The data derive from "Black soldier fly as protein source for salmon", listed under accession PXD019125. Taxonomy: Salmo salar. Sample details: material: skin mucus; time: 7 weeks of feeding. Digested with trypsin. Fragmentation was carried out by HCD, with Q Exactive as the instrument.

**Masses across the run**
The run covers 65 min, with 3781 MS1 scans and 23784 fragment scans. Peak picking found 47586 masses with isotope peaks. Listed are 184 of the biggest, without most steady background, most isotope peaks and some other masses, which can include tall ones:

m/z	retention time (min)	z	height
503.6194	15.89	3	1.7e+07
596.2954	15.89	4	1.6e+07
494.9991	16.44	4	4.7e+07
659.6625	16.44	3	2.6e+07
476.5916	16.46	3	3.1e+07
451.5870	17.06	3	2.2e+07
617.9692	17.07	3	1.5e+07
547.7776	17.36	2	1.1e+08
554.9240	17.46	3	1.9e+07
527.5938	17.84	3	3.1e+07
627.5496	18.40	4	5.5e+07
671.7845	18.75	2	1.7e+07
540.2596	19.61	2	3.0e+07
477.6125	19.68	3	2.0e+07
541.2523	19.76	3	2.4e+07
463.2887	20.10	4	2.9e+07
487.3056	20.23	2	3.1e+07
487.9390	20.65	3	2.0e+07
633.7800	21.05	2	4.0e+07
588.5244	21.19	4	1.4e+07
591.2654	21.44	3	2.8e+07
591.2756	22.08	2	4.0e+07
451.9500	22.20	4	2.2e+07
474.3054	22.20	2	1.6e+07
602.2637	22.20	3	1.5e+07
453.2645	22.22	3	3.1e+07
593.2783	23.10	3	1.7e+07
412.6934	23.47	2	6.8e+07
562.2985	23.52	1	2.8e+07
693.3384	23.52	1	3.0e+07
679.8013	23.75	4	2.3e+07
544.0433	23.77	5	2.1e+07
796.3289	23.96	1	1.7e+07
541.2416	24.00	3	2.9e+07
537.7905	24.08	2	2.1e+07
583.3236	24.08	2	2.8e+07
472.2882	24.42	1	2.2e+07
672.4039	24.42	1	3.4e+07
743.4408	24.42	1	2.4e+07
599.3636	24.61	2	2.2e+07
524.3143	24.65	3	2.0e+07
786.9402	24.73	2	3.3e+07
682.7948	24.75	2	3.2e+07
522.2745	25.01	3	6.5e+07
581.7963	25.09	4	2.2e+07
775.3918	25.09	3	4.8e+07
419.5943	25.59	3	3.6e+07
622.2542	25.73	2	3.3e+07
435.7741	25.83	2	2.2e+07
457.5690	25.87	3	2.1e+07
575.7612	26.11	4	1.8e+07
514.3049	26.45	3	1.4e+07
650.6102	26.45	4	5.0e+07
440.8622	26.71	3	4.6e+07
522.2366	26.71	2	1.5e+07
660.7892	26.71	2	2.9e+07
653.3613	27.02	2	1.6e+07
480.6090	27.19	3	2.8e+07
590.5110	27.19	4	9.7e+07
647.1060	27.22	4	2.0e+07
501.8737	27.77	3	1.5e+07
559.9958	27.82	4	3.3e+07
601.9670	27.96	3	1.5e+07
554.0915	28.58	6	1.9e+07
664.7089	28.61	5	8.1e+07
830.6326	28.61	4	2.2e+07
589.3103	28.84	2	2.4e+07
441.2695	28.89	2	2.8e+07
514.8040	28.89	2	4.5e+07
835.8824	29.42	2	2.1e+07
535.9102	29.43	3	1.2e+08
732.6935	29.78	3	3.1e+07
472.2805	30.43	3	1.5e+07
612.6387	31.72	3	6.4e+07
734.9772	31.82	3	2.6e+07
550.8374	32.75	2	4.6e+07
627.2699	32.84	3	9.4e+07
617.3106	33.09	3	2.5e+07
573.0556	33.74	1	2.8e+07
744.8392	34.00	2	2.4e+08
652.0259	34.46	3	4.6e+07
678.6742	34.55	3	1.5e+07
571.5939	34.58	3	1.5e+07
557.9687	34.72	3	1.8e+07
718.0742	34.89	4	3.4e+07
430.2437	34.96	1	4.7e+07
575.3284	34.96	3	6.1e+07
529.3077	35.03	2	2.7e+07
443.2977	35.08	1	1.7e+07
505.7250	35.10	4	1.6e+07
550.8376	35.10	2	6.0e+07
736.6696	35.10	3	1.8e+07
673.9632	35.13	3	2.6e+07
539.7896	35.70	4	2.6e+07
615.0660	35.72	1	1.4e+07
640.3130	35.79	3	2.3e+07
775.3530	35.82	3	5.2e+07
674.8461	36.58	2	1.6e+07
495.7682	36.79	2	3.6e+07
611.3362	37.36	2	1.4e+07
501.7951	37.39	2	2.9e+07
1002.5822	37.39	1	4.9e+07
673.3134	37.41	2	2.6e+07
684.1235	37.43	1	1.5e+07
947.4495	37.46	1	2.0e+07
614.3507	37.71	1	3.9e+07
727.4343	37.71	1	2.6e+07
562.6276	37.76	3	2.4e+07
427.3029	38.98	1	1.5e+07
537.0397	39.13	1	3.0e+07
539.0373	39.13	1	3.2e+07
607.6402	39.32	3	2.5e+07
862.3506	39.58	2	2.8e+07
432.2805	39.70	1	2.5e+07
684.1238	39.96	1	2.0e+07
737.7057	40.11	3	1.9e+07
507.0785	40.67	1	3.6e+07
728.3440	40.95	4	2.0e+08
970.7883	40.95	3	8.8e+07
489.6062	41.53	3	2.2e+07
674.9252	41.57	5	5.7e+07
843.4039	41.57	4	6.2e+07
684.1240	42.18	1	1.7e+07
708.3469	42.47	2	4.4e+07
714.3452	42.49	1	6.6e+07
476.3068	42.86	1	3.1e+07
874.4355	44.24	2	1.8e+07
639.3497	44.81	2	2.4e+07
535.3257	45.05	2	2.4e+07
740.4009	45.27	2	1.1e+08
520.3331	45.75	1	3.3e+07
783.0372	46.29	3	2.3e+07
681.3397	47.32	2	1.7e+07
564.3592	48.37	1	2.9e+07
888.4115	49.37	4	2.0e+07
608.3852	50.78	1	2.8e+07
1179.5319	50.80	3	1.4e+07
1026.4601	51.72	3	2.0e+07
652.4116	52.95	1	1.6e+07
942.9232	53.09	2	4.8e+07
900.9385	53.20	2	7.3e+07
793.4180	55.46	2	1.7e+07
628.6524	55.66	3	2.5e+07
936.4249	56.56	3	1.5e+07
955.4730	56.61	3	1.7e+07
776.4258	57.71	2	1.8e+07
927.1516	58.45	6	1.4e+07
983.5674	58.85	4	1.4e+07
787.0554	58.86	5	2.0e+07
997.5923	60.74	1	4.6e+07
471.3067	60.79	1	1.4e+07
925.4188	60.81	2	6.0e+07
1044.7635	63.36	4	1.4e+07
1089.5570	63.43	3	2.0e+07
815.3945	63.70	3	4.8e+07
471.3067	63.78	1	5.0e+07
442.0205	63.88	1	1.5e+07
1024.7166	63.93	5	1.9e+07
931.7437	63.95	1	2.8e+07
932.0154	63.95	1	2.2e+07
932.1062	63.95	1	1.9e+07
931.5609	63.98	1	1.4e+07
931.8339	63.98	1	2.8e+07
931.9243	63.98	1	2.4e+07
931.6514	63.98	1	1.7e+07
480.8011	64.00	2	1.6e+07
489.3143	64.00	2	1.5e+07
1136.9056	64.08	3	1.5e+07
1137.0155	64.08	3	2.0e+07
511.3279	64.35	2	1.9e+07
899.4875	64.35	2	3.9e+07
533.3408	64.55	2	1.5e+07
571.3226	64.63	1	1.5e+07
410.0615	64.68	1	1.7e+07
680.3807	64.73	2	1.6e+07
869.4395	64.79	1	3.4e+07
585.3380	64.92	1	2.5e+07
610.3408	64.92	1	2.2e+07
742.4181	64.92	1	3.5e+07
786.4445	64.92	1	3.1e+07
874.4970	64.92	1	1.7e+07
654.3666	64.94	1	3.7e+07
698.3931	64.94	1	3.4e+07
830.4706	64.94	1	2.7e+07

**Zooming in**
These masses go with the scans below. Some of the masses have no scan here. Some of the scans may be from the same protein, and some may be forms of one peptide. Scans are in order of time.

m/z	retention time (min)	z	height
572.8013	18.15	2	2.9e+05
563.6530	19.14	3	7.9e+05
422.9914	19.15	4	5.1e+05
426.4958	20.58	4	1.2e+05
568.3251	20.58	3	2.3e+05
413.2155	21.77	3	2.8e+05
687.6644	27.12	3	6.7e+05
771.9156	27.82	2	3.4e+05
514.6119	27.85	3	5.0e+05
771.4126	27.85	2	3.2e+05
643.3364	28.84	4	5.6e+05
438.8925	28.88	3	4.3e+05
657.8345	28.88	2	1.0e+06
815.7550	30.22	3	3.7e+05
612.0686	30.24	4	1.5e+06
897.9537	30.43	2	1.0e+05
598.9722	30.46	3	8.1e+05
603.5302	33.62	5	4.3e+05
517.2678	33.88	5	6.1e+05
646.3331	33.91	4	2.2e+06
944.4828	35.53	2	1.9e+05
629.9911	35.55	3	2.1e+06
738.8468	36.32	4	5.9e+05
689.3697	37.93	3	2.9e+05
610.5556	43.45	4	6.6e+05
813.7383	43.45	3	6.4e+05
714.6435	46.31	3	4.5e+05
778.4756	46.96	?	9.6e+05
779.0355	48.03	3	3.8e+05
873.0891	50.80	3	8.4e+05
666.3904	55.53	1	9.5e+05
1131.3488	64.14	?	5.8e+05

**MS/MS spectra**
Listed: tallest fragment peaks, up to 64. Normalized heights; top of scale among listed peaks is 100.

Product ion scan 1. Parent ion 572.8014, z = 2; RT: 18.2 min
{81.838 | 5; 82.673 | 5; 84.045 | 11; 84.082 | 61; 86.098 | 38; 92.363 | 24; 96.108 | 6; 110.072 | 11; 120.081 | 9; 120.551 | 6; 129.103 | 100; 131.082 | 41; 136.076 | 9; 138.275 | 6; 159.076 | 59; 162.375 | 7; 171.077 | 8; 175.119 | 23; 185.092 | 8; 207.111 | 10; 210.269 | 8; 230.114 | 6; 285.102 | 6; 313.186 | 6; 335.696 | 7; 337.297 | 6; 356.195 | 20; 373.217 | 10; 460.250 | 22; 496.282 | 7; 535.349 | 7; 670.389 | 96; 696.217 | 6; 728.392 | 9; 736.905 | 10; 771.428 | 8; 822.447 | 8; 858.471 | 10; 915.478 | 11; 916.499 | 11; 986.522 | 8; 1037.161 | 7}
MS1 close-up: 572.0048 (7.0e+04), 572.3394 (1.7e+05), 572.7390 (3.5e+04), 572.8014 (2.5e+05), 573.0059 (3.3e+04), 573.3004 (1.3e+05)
Leading candidate: SAAGSTPLSPTR
Conf.: secure
From: Lamin-B1 (lmnb1, A0A1S3M8R8)
Labelled peaks:
y6	670.389
b2	159.076
a2	131.082
imm(L/I)	86.098
y1	175.119
y4	460.250
y3-NH3	356.195
y9	915.478
y3	373.217
y8	858.471
y10	986.522
int(SP)	185.092
y7	771.428
y6++	335.696
b3	230.114

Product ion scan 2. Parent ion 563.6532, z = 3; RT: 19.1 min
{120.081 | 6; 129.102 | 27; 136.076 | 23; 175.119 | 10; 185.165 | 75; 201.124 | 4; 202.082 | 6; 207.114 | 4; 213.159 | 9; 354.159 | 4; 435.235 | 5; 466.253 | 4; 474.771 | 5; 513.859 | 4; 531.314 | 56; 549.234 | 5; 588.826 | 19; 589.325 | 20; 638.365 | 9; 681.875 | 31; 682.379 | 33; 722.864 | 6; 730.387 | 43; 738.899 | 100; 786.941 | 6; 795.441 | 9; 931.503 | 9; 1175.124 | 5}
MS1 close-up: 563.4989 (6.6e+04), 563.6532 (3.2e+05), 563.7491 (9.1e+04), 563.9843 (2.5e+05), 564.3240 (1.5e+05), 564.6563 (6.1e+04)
Leading candidate: VINSVDIKQTRPYR
Conf.: secure
From: WD repeat-containing protein 1 (WDR1, B5X1Z0)
Labelled peaks:
y12++	738.899
a2	185.165
y8++	531.314
y12-NH3++	730.387
y11++ isotope	682.379
y11++	681.875
imm(Y)	136.076
y9++ isotope	589.325
y9++	588.826
y1	175.119
b2	213.159
y13++	795.441
y7-NH3	931.503
y10++	638.365
int(NS)	202.082
y7++	474.771
y3	435.235

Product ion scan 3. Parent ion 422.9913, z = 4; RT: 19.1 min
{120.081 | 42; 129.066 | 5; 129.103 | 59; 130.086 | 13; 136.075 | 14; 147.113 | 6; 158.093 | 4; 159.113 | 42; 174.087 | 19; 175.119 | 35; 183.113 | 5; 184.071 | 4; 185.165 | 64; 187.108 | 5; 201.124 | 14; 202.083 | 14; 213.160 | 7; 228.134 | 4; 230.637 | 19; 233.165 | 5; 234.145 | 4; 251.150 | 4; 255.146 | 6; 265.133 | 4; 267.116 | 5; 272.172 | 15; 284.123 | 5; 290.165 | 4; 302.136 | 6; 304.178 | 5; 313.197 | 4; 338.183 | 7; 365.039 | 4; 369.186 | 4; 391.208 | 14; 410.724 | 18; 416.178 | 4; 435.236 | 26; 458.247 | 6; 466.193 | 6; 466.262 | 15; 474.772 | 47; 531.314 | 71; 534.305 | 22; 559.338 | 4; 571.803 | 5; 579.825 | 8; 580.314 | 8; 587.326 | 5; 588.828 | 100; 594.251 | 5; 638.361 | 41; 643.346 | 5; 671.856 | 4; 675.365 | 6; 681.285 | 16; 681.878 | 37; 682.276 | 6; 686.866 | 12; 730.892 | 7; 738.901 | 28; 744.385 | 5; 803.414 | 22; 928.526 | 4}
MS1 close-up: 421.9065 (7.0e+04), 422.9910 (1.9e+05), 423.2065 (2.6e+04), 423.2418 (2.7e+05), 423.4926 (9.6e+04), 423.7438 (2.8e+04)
The same neutral mass as scan 2, in a different charge state and at about the same time. Shared peaks include scan 2's y1, y3, y7++, y8++, y9++, y10++, y11++ and y12++.
Leading candidate: VINSVDIKQTRPYR
Conf.: secure
From: WD repeat-containing protein 1 (WDR1, B5X1Z0)
Labelled peaks:
y9++	588.828
y8++	531.314
a2	185.165
y7++	474.772
int(SV-CO)	159.113
y10++	638.361
y11++	681.878
y1	175.119
y12++	738.901
y3	435.236
y6-NH3	803.414
int(NS-CO)	174.087
y6++	410.724
y7-NH3++	466.262
imm(Y)	136.075
int(NS)	202.083
y9-H2O++	579.825
y9-NH3++	580.314
y2	338.183
b2	213.160
int(SVD)	302.136
int(SV)	187.108
int(SVD-H2O)	284.123
int(NS-H2O)	184.071
int(IN)	228.134
int(NSVD)	416.178
y1-NH3	158.093

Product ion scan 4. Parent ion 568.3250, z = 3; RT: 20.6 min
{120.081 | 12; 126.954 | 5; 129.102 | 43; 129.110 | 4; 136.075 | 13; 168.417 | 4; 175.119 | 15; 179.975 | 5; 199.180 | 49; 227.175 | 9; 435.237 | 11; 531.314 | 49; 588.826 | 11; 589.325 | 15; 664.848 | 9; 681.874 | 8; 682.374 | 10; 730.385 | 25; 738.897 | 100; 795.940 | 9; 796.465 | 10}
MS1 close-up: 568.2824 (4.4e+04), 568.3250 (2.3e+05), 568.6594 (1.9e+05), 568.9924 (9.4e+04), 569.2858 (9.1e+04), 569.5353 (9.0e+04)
Leading candidate: IINSVDIKQTRPYR
Conf.: probable
From: a variant or close relative of WD repeat-containing protein 1 (WDR1, B5X1Z0)
Labelled peaks:
y12++	738.897
y8++	531.314
a2	199.180
y12-NH3++	730.385
y1	175.119
y9++ isotope	589.325
imm(Y)	136.075
y9++	588.826
y3	435.237
y11++ isotope	682.374
b2	227.175
y11++	681.874

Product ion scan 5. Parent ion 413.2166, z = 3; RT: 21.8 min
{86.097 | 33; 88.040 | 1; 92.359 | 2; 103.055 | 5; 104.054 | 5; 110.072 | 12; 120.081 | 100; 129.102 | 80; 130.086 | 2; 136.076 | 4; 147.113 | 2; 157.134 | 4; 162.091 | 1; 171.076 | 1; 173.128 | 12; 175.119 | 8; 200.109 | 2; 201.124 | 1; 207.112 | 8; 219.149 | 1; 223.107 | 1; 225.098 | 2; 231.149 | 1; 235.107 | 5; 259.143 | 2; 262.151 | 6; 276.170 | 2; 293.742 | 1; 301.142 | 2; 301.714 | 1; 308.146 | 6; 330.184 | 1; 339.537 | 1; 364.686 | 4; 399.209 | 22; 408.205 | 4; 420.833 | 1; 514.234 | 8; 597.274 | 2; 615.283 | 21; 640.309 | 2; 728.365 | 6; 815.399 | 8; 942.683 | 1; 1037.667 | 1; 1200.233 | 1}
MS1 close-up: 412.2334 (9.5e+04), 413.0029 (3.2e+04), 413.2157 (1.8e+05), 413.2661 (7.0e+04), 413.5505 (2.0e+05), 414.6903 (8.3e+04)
Leading candidate: FKFSITDHSR
Conf.: secure
From: WD repeat-containing protein 1 (WDR1, B5X1Z0)
Labelled peaks:
imm(F)	120.081
imm(L/I)	86.097
y3	399.209
y5	615.283
imm(H)	110.072
int(SI-CO)	173.128
y1	175.119
y4	514.234
int(FS-CO)	207.112
y7	815.399
y6	728.365
y2	262.151
y5++	308.146
int(FS)	235.107
y7++	408.205
y6++	364.686
b2	276.170
y3++	200.109
y5-H2O	597.274
b2-NH3	259.143
int(HS)	225.098
imm(D)	88.040
int(SI)	201.124

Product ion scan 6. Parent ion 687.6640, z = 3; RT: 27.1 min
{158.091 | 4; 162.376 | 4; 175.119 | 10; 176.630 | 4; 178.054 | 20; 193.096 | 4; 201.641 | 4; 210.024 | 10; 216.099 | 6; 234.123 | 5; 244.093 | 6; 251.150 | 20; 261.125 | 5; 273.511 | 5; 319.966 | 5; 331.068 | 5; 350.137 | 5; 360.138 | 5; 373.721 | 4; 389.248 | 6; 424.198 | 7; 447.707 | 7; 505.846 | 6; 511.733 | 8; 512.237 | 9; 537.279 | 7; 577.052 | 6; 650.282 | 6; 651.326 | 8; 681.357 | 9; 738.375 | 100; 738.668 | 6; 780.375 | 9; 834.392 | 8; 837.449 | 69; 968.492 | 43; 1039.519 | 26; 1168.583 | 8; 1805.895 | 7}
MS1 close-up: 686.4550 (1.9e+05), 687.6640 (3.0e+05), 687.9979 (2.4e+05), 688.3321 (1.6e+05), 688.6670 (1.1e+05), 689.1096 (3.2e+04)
Leading candidate: LHNTANENQAMVGYELTR
Conf.: secure
From: Lamin-B1 (lmnb1, A0A1S3M8R8)
Labelled peaks:
y6	738.375
y7	837.449
y8	968.492
y9	1039.519
b2	251.150
y1	175.119
b7	780.375
y5	681.357
b9++ isotope	512.237
b9++	511.733
b6	651.326
b5	537.279
b8++	447.707
y3	389.248
int(NE)	244.093
int(NT)	216.099
int(GYE)	350.137
y1-NH3	158.091

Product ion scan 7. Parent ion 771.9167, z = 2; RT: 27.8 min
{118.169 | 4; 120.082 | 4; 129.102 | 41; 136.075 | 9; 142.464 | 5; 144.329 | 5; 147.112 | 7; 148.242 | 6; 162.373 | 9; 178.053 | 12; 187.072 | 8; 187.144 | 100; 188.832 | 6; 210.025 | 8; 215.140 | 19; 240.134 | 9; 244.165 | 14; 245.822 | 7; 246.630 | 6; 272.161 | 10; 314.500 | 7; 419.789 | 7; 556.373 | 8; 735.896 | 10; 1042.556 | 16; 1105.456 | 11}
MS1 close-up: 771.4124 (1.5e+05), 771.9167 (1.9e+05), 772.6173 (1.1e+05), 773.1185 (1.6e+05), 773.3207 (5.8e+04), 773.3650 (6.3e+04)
Leading candidate: TIGEVSATYKFTPK as its M+1 isotope
Conf.: probable
From: Lamin-B1 (lmnb1, A0A1S3M8R8)
Labelled peaks:
a2	187.144
y1-H2O	129.102
b2	215.140
y9	1042.556
y2	244.165
b3	272.161
imm(Y)	136.075
int(GE)	187.072
y1	147.112
imm(F)	120.082

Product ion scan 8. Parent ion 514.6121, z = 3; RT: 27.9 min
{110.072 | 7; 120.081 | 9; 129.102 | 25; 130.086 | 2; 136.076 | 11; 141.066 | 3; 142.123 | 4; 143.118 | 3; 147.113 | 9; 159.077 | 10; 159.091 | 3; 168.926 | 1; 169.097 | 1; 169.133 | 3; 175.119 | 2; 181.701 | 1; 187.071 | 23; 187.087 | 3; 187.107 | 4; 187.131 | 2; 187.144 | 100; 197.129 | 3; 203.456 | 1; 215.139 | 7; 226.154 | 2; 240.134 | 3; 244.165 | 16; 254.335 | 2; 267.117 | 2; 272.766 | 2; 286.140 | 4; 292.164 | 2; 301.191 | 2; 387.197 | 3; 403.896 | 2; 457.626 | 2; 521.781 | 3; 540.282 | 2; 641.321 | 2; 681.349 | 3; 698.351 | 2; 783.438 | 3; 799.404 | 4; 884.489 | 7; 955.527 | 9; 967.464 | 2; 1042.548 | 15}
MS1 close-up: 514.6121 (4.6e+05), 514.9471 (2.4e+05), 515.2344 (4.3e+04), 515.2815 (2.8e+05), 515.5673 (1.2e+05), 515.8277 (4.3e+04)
Leading candidate: TIGEVSATYKFTPK
Conf.: secure
From: Lamin-B1 (lmnb1, A0A1S3M8R8)
Labelled peaks:
a2	187.144
y1-H2O	129.102
int(GE)	187.071
y2	244.165
y9	1042.548
imm(Y)	136.076
int(SA)	159.077
imm(F)	120.081
y1	147.113
y8	955.527
b2	215.139
y7	884.489
int(GEV)	286.140
int(VS)	187.107
y6	783.438
int(SA-H2O)	141.066
b2-H2O	197.129
y9++	521.781
int(TYKF)	540.282
int(YK)	292.164
b12-NH3++	641.321
y1-NH3	130.086
y2-H2O	226.154
int(VS-H2O)	169.097

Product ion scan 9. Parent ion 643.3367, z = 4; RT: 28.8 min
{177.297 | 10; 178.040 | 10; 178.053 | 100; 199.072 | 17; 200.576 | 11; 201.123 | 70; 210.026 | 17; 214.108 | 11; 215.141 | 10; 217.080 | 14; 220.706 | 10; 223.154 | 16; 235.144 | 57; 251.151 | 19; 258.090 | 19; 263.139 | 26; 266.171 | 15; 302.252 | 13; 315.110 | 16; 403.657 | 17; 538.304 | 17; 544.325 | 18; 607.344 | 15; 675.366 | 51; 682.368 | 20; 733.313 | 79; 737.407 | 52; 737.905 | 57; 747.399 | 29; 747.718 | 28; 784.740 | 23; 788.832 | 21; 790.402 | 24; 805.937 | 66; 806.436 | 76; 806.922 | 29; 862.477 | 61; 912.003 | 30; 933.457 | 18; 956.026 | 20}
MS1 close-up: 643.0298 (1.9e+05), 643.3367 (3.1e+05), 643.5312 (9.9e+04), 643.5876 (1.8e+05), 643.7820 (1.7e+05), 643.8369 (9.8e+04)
Leading candidate: SLESENSVLHLQISEKEDVRTR as its M+1 isotope
Conf.: probable
From: Lamin-B1 (lmnb1, A0A1S3M8R8)
Labelled peaks:
y13++ isotope	806.436
b2	201.123
y13++	805.937
y14++	862.477
y12++ isotope	737.905
y12++	737.407
y17+++	675.366
y15++	912.003
y19+++	747.399
y20+++	790.402
y4++	266.171

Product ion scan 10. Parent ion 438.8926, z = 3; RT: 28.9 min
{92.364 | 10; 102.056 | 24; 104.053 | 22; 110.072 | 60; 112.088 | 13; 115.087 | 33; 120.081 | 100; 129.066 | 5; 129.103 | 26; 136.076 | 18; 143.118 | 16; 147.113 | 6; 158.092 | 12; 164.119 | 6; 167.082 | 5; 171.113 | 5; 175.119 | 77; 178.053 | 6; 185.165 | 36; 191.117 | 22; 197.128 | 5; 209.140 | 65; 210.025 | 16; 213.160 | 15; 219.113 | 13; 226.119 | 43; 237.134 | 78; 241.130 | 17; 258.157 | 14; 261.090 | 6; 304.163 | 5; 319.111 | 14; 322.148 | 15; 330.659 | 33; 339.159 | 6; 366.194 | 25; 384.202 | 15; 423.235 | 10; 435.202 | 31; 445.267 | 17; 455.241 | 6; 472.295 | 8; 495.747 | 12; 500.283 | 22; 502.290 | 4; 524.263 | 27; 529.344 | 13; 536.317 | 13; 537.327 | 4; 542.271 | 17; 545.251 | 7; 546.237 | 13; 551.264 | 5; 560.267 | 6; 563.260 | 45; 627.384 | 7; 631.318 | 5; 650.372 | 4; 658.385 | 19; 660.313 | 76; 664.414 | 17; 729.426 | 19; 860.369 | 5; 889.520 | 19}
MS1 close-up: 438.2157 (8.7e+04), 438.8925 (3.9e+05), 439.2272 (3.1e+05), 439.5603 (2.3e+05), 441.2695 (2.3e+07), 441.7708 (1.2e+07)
Leading candidate: HVFASLPQMER
Conf.: secure
From: WD repeat-containing protein 1 (WDR1, B5X1Z0)
Labelled peaks:
imm(F)	120.081
b2	237.134
y1	175.119
y5	660.313
a2	209.140
imm(H)	110.072
y4	563.260
int(PQ)	226.119
y5++	330.659
y3	435.202
b5-H2O	524.263
b3-H2O	366.194
imm(E)	102.056
int(FA-CO)	191.117
imm(M)	104.053
b5	542.271
y5-NH3++	322.148
b3	384.202
imm(R-NH3)	112.088
y4-NH3	546.237
int(FA)	219.113
y1-NH3	158.092
y4-H2O	545.251
b4	455.241
int(ME)	261.090
y2	304.163

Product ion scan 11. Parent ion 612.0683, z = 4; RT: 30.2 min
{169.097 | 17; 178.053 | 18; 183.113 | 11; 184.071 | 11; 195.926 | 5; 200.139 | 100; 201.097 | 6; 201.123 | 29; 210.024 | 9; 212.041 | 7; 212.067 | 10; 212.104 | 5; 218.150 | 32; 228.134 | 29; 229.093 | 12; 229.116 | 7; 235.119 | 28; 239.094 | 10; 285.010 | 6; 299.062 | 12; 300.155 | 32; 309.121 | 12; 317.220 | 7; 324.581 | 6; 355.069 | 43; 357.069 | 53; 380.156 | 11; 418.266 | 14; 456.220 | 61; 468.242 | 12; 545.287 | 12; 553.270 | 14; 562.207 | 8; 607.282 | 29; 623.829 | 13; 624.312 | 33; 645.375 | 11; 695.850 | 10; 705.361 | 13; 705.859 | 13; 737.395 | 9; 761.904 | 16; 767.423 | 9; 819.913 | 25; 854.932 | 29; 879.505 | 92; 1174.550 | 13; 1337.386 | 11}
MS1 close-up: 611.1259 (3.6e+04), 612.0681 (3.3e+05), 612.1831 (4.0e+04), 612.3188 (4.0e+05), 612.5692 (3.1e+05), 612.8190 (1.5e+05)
Leading candidate: NINNPAIADIYTEHPHQVTVAK
Conf.: secure
From: WD repeat-containing protein 1 (WDR1, B5X1Z0)
Labelled peaks:
a2	200.139
y8	879.505
b4	456.220
b6	624.312
int(IAD)	300.155
y2	218.150
b2	228.134
y2-NH3	201.123
b6-NH3	607.282
y15++	854.932
int(HP)	235.119
int(PA)	169.097
y13++	761.904
b5	553.270
y4	418.266
y12++ isotope	705.859
y11++	623.829
y12++	705.361
int(NN)	229.093
int(PAIAD)	468.242
b7	737.395
int(DI)	229.116
y3	317.220
int(NN-CO)	201.097
int(NP)	212.104

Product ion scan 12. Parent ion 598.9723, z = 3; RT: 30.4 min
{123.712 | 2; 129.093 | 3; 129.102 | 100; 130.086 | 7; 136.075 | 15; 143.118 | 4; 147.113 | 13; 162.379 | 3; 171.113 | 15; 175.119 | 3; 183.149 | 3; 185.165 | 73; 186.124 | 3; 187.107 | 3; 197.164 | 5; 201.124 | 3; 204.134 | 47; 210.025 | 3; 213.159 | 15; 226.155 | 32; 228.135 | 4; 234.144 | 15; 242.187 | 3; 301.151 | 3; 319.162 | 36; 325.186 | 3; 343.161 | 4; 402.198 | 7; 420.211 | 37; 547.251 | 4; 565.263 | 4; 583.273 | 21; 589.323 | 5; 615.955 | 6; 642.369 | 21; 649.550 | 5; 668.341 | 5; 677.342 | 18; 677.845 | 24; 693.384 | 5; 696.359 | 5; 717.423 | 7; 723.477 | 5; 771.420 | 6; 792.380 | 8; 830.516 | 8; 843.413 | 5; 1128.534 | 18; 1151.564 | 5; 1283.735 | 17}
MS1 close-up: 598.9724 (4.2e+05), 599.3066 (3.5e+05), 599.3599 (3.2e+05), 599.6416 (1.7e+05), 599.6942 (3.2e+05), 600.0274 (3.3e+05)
Leading candidate: VLGGDPKGNNFLYTN[+0.9840]GK
Conf.: secure
From: WD repeat-containing protein 1 (WDR1, B5X1Z0)
Labelled peaks:
y1-H2O	129.102
a2	185.165
y2	204.134
y4	420.211
y3	319.162
int(PK)	226.155
y12++ isotope	677.845
y5	583.273
y12++	677.342
y10	1128.534
imm(Y)	136.075
int(LG)	171.113
b2	213.159
y1	147.113
y4-H2O	402.198
y1-NH3	130.086
y12-H2O++	668.341
y7	843.413
y6	696.359
int(LGG)	228.135
y5-H2O	565.263
int(LG-CO)	143.118
int(LGGD)	343.161
b7-H2O++	325.186
y3-H2O	301.151
y2-NH3	187.107
a3	242.187
y2-H2O	186.124

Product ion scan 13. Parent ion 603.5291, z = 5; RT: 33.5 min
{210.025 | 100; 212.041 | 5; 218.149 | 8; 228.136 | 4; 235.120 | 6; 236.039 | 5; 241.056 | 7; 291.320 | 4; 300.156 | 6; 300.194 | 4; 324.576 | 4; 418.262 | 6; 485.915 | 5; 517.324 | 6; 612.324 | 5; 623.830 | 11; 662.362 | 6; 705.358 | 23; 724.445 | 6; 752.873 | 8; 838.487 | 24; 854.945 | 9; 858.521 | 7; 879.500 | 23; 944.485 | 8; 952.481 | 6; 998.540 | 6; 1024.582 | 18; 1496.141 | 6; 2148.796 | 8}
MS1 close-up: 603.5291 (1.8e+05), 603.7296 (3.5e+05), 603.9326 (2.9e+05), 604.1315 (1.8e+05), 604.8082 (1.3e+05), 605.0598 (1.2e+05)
Against scan 11, this peptide measures about 568.37 Da heavier. Shared peaks include scan 11's y2, y4, y8, y11++, y12++ and y15++. Shifted by that mass: scan 11's b4 to 1024.582 (b9 here).
Leading candidate: SVIIRNINNPAIADIYTEHPHQVTVAK
Conf.: probable
From: WD repeat-containing protein 1 (WDR1, B5X1Z0)
Labelled peaks:
y8	879.500
y12++	705.358
b9	1024.582
y11++	623.830
y15++	854.945
y2	218.149
int(IAD)	300.156
int(PHQVTV)	662.362
y5	517.324
y9-H2O	998.540
y4	418.262
b3	300.194

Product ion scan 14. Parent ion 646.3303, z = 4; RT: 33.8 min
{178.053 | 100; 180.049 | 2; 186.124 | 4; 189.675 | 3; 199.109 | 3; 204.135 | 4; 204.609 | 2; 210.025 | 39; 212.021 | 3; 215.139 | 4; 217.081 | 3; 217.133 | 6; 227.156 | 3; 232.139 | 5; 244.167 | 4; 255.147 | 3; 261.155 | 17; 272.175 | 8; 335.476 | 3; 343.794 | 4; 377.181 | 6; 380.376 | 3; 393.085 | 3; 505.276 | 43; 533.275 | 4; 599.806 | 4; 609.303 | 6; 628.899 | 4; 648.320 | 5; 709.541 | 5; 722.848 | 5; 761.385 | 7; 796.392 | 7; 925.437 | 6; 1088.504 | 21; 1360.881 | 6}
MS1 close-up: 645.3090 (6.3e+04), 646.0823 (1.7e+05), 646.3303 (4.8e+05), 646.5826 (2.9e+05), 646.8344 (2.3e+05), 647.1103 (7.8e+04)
Leading candidate: IWDTTQKEHLLKYEYQPFGGK as its M+1 isotope
Conf.: favoured
Runners-up: IWDTTQ[+0.9840]KEHLLKYEYQPFGGK, outside chance
The extra dalton could be deamidation or an isotope peak.
From: WD repeat-containing protein 1 (WDR1, B5X1Z0)
Labelled peaks, taking the likeliest candidate:
y5	505.276
y9	1088.504
y3	261.155
a2	272.175
y7	796.392
y19+++	761.385
y8	925.437
y2	204.135
y2-H2O	186.124

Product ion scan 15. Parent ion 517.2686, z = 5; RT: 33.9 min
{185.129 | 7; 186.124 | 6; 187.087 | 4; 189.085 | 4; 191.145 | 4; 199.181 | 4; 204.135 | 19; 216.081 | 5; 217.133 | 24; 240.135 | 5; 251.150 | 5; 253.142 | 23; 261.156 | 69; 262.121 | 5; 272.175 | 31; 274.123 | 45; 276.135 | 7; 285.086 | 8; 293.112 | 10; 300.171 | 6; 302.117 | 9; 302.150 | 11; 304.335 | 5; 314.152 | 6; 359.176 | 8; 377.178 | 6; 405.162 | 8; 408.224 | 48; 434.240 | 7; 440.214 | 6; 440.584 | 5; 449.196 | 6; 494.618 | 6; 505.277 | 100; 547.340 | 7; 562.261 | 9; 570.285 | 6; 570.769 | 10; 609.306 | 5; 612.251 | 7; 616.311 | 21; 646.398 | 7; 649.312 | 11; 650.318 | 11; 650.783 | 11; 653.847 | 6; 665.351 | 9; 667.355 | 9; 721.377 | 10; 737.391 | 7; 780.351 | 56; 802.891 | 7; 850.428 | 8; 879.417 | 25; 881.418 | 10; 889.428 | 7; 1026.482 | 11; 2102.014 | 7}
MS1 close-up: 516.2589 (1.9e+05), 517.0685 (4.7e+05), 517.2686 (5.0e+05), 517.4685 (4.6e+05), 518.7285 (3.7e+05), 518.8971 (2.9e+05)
Leading candidate: IWDTTQKEHLLKYEYQPFGGK as its M+1 isotope
Conf.: probable
From: WD repeat-containing protein 1 (WDR1, B5X1Z0)
Labelled peaks:
y5	505.277
y3	261.156
y4	408.224
a2	272.175
y5++	253.142
y6-NH3	616.311
y2	204.135
int(PFG)	302.150
int(YE)	293.112
y11++	665.351
b2	300.171
y2-H2O	186.124
int(HL)	251.150
int(FGG)	262.121

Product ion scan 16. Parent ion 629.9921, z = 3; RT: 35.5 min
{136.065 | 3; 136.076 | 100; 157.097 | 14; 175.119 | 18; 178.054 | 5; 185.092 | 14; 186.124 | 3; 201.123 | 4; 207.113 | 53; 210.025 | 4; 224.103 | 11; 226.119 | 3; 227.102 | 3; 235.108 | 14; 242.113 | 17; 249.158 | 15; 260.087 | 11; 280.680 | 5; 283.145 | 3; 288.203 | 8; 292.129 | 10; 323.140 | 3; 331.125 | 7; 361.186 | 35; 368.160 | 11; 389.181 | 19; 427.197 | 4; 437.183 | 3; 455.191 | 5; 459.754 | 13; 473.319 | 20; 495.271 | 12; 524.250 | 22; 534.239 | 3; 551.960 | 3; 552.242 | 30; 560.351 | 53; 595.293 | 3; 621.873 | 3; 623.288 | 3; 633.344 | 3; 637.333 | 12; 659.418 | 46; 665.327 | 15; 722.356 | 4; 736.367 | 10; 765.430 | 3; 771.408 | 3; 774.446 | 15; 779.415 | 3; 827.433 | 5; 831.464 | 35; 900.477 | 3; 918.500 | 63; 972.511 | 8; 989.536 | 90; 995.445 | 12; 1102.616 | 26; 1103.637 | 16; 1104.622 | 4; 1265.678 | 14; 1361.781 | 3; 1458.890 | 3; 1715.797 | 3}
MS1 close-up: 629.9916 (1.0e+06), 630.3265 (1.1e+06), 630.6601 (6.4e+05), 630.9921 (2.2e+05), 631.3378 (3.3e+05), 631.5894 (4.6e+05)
Leading candidate: YAPSGFYIASGDVSGKIR
Conf.: secure
From: WD repeat-containing protein 1 (WDR1, B5X1Z0)
Labelled peaks:
imm(Y)	136.076
y10	989.536
y9	918.500
y5	560.351
a2	207.113
y6	659.418
y8	831.464
int(PSGFY)	552.242
y11	1102.616
y4	473.319
int(PSGF)	389.181
y1	175.119
int(PSG)	242.113
int(PSGFYI)	665.327
y7	774.446
int(PS)	185.092
y12	1265.678
b2	235.108
int(PS-CO)	157.097
y9++	459.754
y10++	495.271
int(GFY)	368.160
int(PSG-H2O)	224.103
int(SGD)	260.087
int(SGF)	292.129
y2	288.203
y10-NH3	972.511
int(ASGD)	331.125
y5++	280.680
int(SGFY)	455.191
y16++	827.433
b6	623.288
int(GK)	186.124
y12++	633.344
y16+++	551.960

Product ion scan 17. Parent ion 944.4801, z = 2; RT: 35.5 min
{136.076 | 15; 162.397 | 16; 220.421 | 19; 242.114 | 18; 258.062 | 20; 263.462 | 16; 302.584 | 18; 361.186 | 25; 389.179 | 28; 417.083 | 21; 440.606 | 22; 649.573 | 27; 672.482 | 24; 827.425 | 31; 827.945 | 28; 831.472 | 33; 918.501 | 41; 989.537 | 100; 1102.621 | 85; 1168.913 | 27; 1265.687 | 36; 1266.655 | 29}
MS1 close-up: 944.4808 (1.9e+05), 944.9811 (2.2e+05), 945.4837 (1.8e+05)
Same neutral mass as scan 16, in a different charge state and at about the same time. The peaks in common include scan 16's y8, y9, y10, y11, y12 and y16++.
Leading candidate: YAPSGFYIASGDVSGKIR
Conf.: probable
From: WD repeat-containing protein 1 (WDR1, B5X1Z0)
Labelled peaks:
y10	989.537
y11	1102.621
y9	918.501
y12	1265.687
y8	831.472
y16++	827.425
int(PSGF)	389.179
int(PSG)	242.114
imm(Y)	136.076

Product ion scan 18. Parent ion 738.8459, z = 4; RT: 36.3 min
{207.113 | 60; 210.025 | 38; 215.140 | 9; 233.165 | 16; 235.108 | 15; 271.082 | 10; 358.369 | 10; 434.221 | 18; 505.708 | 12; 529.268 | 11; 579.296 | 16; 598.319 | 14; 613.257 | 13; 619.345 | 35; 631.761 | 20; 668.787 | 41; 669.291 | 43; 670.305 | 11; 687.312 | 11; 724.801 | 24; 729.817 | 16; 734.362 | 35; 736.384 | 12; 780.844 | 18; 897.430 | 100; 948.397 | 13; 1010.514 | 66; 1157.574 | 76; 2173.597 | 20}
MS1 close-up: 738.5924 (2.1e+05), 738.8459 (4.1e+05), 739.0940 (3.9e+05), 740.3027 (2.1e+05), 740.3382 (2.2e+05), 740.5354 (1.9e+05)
Leading candidate: FSPDGNRFC[+57.0215]TAGADGQIFLYDGKTGEK as its M+1 isotope
Conf.: probable
From: WD repeat-containing protein 1 (WDR1, B5X1Z0)
Labelled peaks:
y8	897.430
y10	1157.574
y9	1010.514
a2	207.113
y7	734.362
y6	619.345
y4	434.221
y10++	579.296
b2	235.108

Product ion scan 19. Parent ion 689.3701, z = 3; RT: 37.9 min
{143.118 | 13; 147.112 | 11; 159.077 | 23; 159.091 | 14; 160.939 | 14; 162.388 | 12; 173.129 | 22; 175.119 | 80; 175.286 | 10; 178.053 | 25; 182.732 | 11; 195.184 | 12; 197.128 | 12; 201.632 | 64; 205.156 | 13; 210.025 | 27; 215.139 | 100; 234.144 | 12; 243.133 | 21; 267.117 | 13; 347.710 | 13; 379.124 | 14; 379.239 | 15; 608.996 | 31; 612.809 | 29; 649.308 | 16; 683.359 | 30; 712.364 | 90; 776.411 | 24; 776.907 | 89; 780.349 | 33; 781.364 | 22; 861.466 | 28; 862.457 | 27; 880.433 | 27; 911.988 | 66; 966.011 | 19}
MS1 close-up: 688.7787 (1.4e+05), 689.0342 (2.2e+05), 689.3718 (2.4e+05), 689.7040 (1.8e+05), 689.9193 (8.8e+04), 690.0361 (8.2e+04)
Leading candidate: ELTGLKSLYETELADARR as its M+1 isotope
Conf.: probable
From: Lamin-B1 (lmnb1, A0A1S3M8R8)
Labelled peaks:
a2	215.139
y12++	712.364
y13++ isotope	776.907
y1	175.119
y16++	911.988
y3++	201.632
p-NH3+++	683.359
y15++	861.466
y13++	776.411
int(TG)	159.077
b2	243.133

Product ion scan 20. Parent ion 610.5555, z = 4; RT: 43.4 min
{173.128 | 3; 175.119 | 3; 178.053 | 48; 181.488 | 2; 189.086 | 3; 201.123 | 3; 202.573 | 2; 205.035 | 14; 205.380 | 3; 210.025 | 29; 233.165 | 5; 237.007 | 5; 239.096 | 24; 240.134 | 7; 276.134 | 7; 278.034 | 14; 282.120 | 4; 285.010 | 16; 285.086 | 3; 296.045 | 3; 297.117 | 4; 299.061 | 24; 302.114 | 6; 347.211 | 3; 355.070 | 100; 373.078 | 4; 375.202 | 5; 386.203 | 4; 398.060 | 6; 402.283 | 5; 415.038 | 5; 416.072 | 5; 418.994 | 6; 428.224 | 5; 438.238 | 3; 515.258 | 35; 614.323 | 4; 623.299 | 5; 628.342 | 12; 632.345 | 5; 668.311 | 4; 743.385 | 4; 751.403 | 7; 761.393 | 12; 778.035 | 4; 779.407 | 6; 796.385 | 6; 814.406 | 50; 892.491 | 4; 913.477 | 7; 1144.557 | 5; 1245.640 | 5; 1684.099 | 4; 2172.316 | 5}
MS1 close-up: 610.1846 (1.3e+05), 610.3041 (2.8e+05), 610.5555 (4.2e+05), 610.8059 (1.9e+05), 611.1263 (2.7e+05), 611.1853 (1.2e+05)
Leading candidate: EKFGAVFLWDTGSSVGEISGHSK as its M+1 isotope
Conf.: probable
From: WD repeat-containing protein 1 (WDR1, B5X1Z0)
Labelled peaks:
y8	814.406
y5	515.258
y6	628.342
b7-H2O	761.393
y9	913.477
b2-H2O	240.134
int(FGA)	276.134
y8-H2O	796.385
b7	779.407
int(FGAV)	375.202
b6	632.345
y13++	623.299
y4	428.224
y12	1144.557
b8	892.491
b6-H2O	614.323
int(SGH)	282.120
b8-NH3++	438.238

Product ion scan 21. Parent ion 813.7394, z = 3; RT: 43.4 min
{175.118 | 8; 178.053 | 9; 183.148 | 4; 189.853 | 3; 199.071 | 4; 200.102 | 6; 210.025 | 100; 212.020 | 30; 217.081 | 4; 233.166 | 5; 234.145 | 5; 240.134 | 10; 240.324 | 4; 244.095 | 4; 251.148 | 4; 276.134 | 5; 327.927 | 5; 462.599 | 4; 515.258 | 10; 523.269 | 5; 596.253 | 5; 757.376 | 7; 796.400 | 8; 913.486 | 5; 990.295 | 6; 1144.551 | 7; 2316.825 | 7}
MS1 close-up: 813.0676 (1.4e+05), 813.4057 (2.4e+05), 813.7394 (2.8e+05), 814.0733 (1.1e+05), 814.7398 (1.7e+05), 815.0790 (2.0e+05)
Leading candidate: EKFGAVFLWDTGSSVGEISGHSK as its M+1 isotope
Conf.: uncertain
From: WD repeat-containing protein 1 (WDR1, B5X1Z0), if the peptide is right
Labelled peaks:
y5	515.258
b2-H2O	240.134
y8-H2O	796.400
y12	1144.551
y7	757.376
y2	234.145
y9	913.486

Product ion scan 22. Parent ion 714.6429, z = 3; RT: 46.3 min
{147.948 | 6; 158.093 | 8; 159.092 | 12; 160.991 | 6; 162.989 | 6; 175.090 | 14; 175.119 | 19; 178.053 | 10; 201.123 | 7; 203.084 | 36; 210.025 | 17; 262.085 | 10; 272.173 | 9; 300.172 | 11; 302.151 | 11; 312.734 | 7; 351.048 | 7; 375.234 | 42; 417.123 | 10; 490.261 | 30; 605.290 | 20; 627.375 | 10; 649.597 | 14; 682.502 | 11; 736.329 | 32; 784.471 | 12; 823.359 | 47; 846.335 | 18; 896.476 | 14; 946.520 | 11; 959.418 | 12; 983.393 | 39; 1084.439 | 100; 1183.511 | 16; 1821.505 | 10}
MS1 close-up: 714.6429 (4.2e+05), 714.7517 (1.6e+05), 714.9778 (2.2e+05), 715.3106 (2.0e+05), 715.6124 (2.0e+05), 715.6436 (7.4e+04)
Leading candidate: MAVDDADQLVTC[+57.0215]SMDDTVR
Conf.: secure
From: WD repeat-containing protein 1 (WDR1, B5X1Z0)
Labelled peaks:
y9	1084.439
y7	823.359
y3	375.234
y8	983.393
b2	203.084
y6	736.329
y4	490.261
y5	605.290
y1	175.119
b8	846.335
y10	1183.511
a2	175.090
b9	959.418
b3	302.151
int(TC[+57.0215])	262.085
int(DDAD)	417.123
y1-NH3	158.093
int(VT)	201.123

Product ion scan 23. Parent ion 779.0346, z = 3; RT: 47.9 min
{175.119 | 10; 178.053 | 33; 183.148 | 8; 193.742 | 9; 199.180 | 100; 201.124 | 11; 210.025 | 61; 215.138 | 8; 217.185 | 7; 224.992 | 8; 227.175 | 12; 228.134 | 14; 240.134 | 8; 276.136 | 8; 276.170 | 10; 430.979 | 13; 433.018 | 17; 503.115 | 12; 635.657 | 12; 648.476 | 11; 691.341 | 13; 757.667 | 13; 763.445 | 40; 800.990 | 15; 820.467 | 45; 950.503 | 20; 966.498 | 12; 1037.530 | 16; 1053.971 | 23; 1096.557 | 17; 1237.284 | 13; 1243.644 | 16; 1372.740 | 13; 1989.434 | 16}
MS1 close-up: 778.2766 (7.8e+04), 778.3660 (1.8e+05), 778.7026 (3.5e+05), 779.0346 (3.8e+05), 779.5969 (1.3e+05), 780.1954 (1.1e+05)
Leading candidate: LISGSDDNC[+57.0215]GAFFEGPPFKFK as its M+2 isotope
Conf.: uncertain
From: WD repeat-containing protein 1 (WDR1, B5X1Z0), if the peptide is right
Labelled peaks:
a2	199.180
y7	820.467
y6	763.445
y19++	1053.971
y10	1243.644
b2	227.175
y2-H2O	276.170

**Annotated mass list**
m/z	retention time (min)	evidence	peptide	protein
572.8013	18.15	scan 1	SAAGSTPLSPTR	lmnb1
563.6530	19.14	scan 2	VINSVDIKQTRPYR	WDR1
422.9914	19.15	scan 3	VINSVDIKQTRPYR	WDR1
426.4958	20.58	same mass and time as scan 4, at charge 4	IINSVDIKQTRPYR	a variant or close relative of WDR1
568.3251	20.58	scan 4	IINSVDIKQTRPYR	a variant or close relative of WDR1
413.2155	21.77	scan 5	FKFSITDHSR	WDR1
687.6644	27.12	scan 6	LHNTANENQAMVGYELTR	lmnb1
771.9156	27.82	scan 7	TIGEVSATYKFTPK as its M+1 isotope	lmnb1
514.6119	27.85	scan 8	TIGEVSATYKFTPK	lmnb1
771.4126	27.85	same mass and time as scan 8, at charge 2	TIGEVSATYKFTPK	lmnb1
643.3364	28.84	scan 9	SLESENSVLHLQISEKEDVRTR as its M+1 isotope	lmnb1
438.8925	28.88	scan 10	HVFASLPQMER	WDR1
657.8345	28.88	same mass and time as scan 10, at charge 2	HVFASLPQMER	WDR1
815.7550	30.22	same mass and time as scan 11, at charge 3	NINNPAIADIYTEHPHQVTVAK	WDR1
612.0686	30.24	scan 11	NINNPAIADIYTEHPHQVTVAK	WDR1
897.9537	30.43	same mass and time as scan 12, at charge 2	VLGGDPKGNNFLYTN[+0.9840]GK	WDR1
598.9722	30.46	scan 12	VLGGDPKGNNFLYTN[+0.9840]GK	WDR1
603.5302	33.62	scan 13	SVIIRNINNPAIADIYTEHPHQVTVAK	WDR1
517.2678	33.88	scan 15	IWDTTQKEHLLKYEYQPFGGK as its M+1 isotope	WDR1
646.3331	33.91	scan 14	IWDTTQKEHLLKYEYQPFGGK as its M+1 isotope (uncertain)	WDR1
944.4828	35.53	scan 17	YAPSGFYIASGDVSGKIR	WDR1
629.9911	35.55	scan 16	YAPSGFYIASGDVSGKIR	WDR1
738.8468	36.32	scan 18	FSPDGNRFC[+57.0215]TAGADGQIFLYDGKTGEK as its M+1 isotope	WDR1
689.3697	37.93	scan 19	ELTGLKSLYETELADARR as its M+1 isotope	lmnb1
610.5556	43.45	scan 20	EKFGAVFLWDTGSSVGEISGHSK as its M+1 isotope	WDR1
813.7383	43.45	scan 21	EKFGAVFLWDTGSSVGEISGHSK as its M+1 isotope (uncertain)	WDR1, if the peptide is right
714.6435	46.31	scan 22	MAVDDADQLVTC[+57.0215]SMDDTVR	WDR1
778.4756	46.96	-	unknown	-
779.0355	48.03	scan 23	LISGSDDNC[+57.0215]GAFFEGPPFKFK as its M+2 isotope (uncertain)	WDR1, if the peptide is right
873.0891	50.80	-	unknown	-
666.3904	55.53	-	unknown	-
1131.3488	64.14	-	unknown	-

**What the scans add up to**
- Scans 1, 6, 7, 8, 9 and 19: 5 peptides of Lamin-B1 (lmnb1, A0A1S3M8R8). These scans cover residues 17-28, 54-93 and 459-490 of its 588 residues.
- Scans 2, 3, 4, 5, 10, 11, 12, 13, 14, 15, 16, 17, 18, 20 and 22: 12 peptides of WD repeat-containing protein 1 (WDR1, B5X1Z0) or of its close relatives. Scans 21 and 23 may belong here too.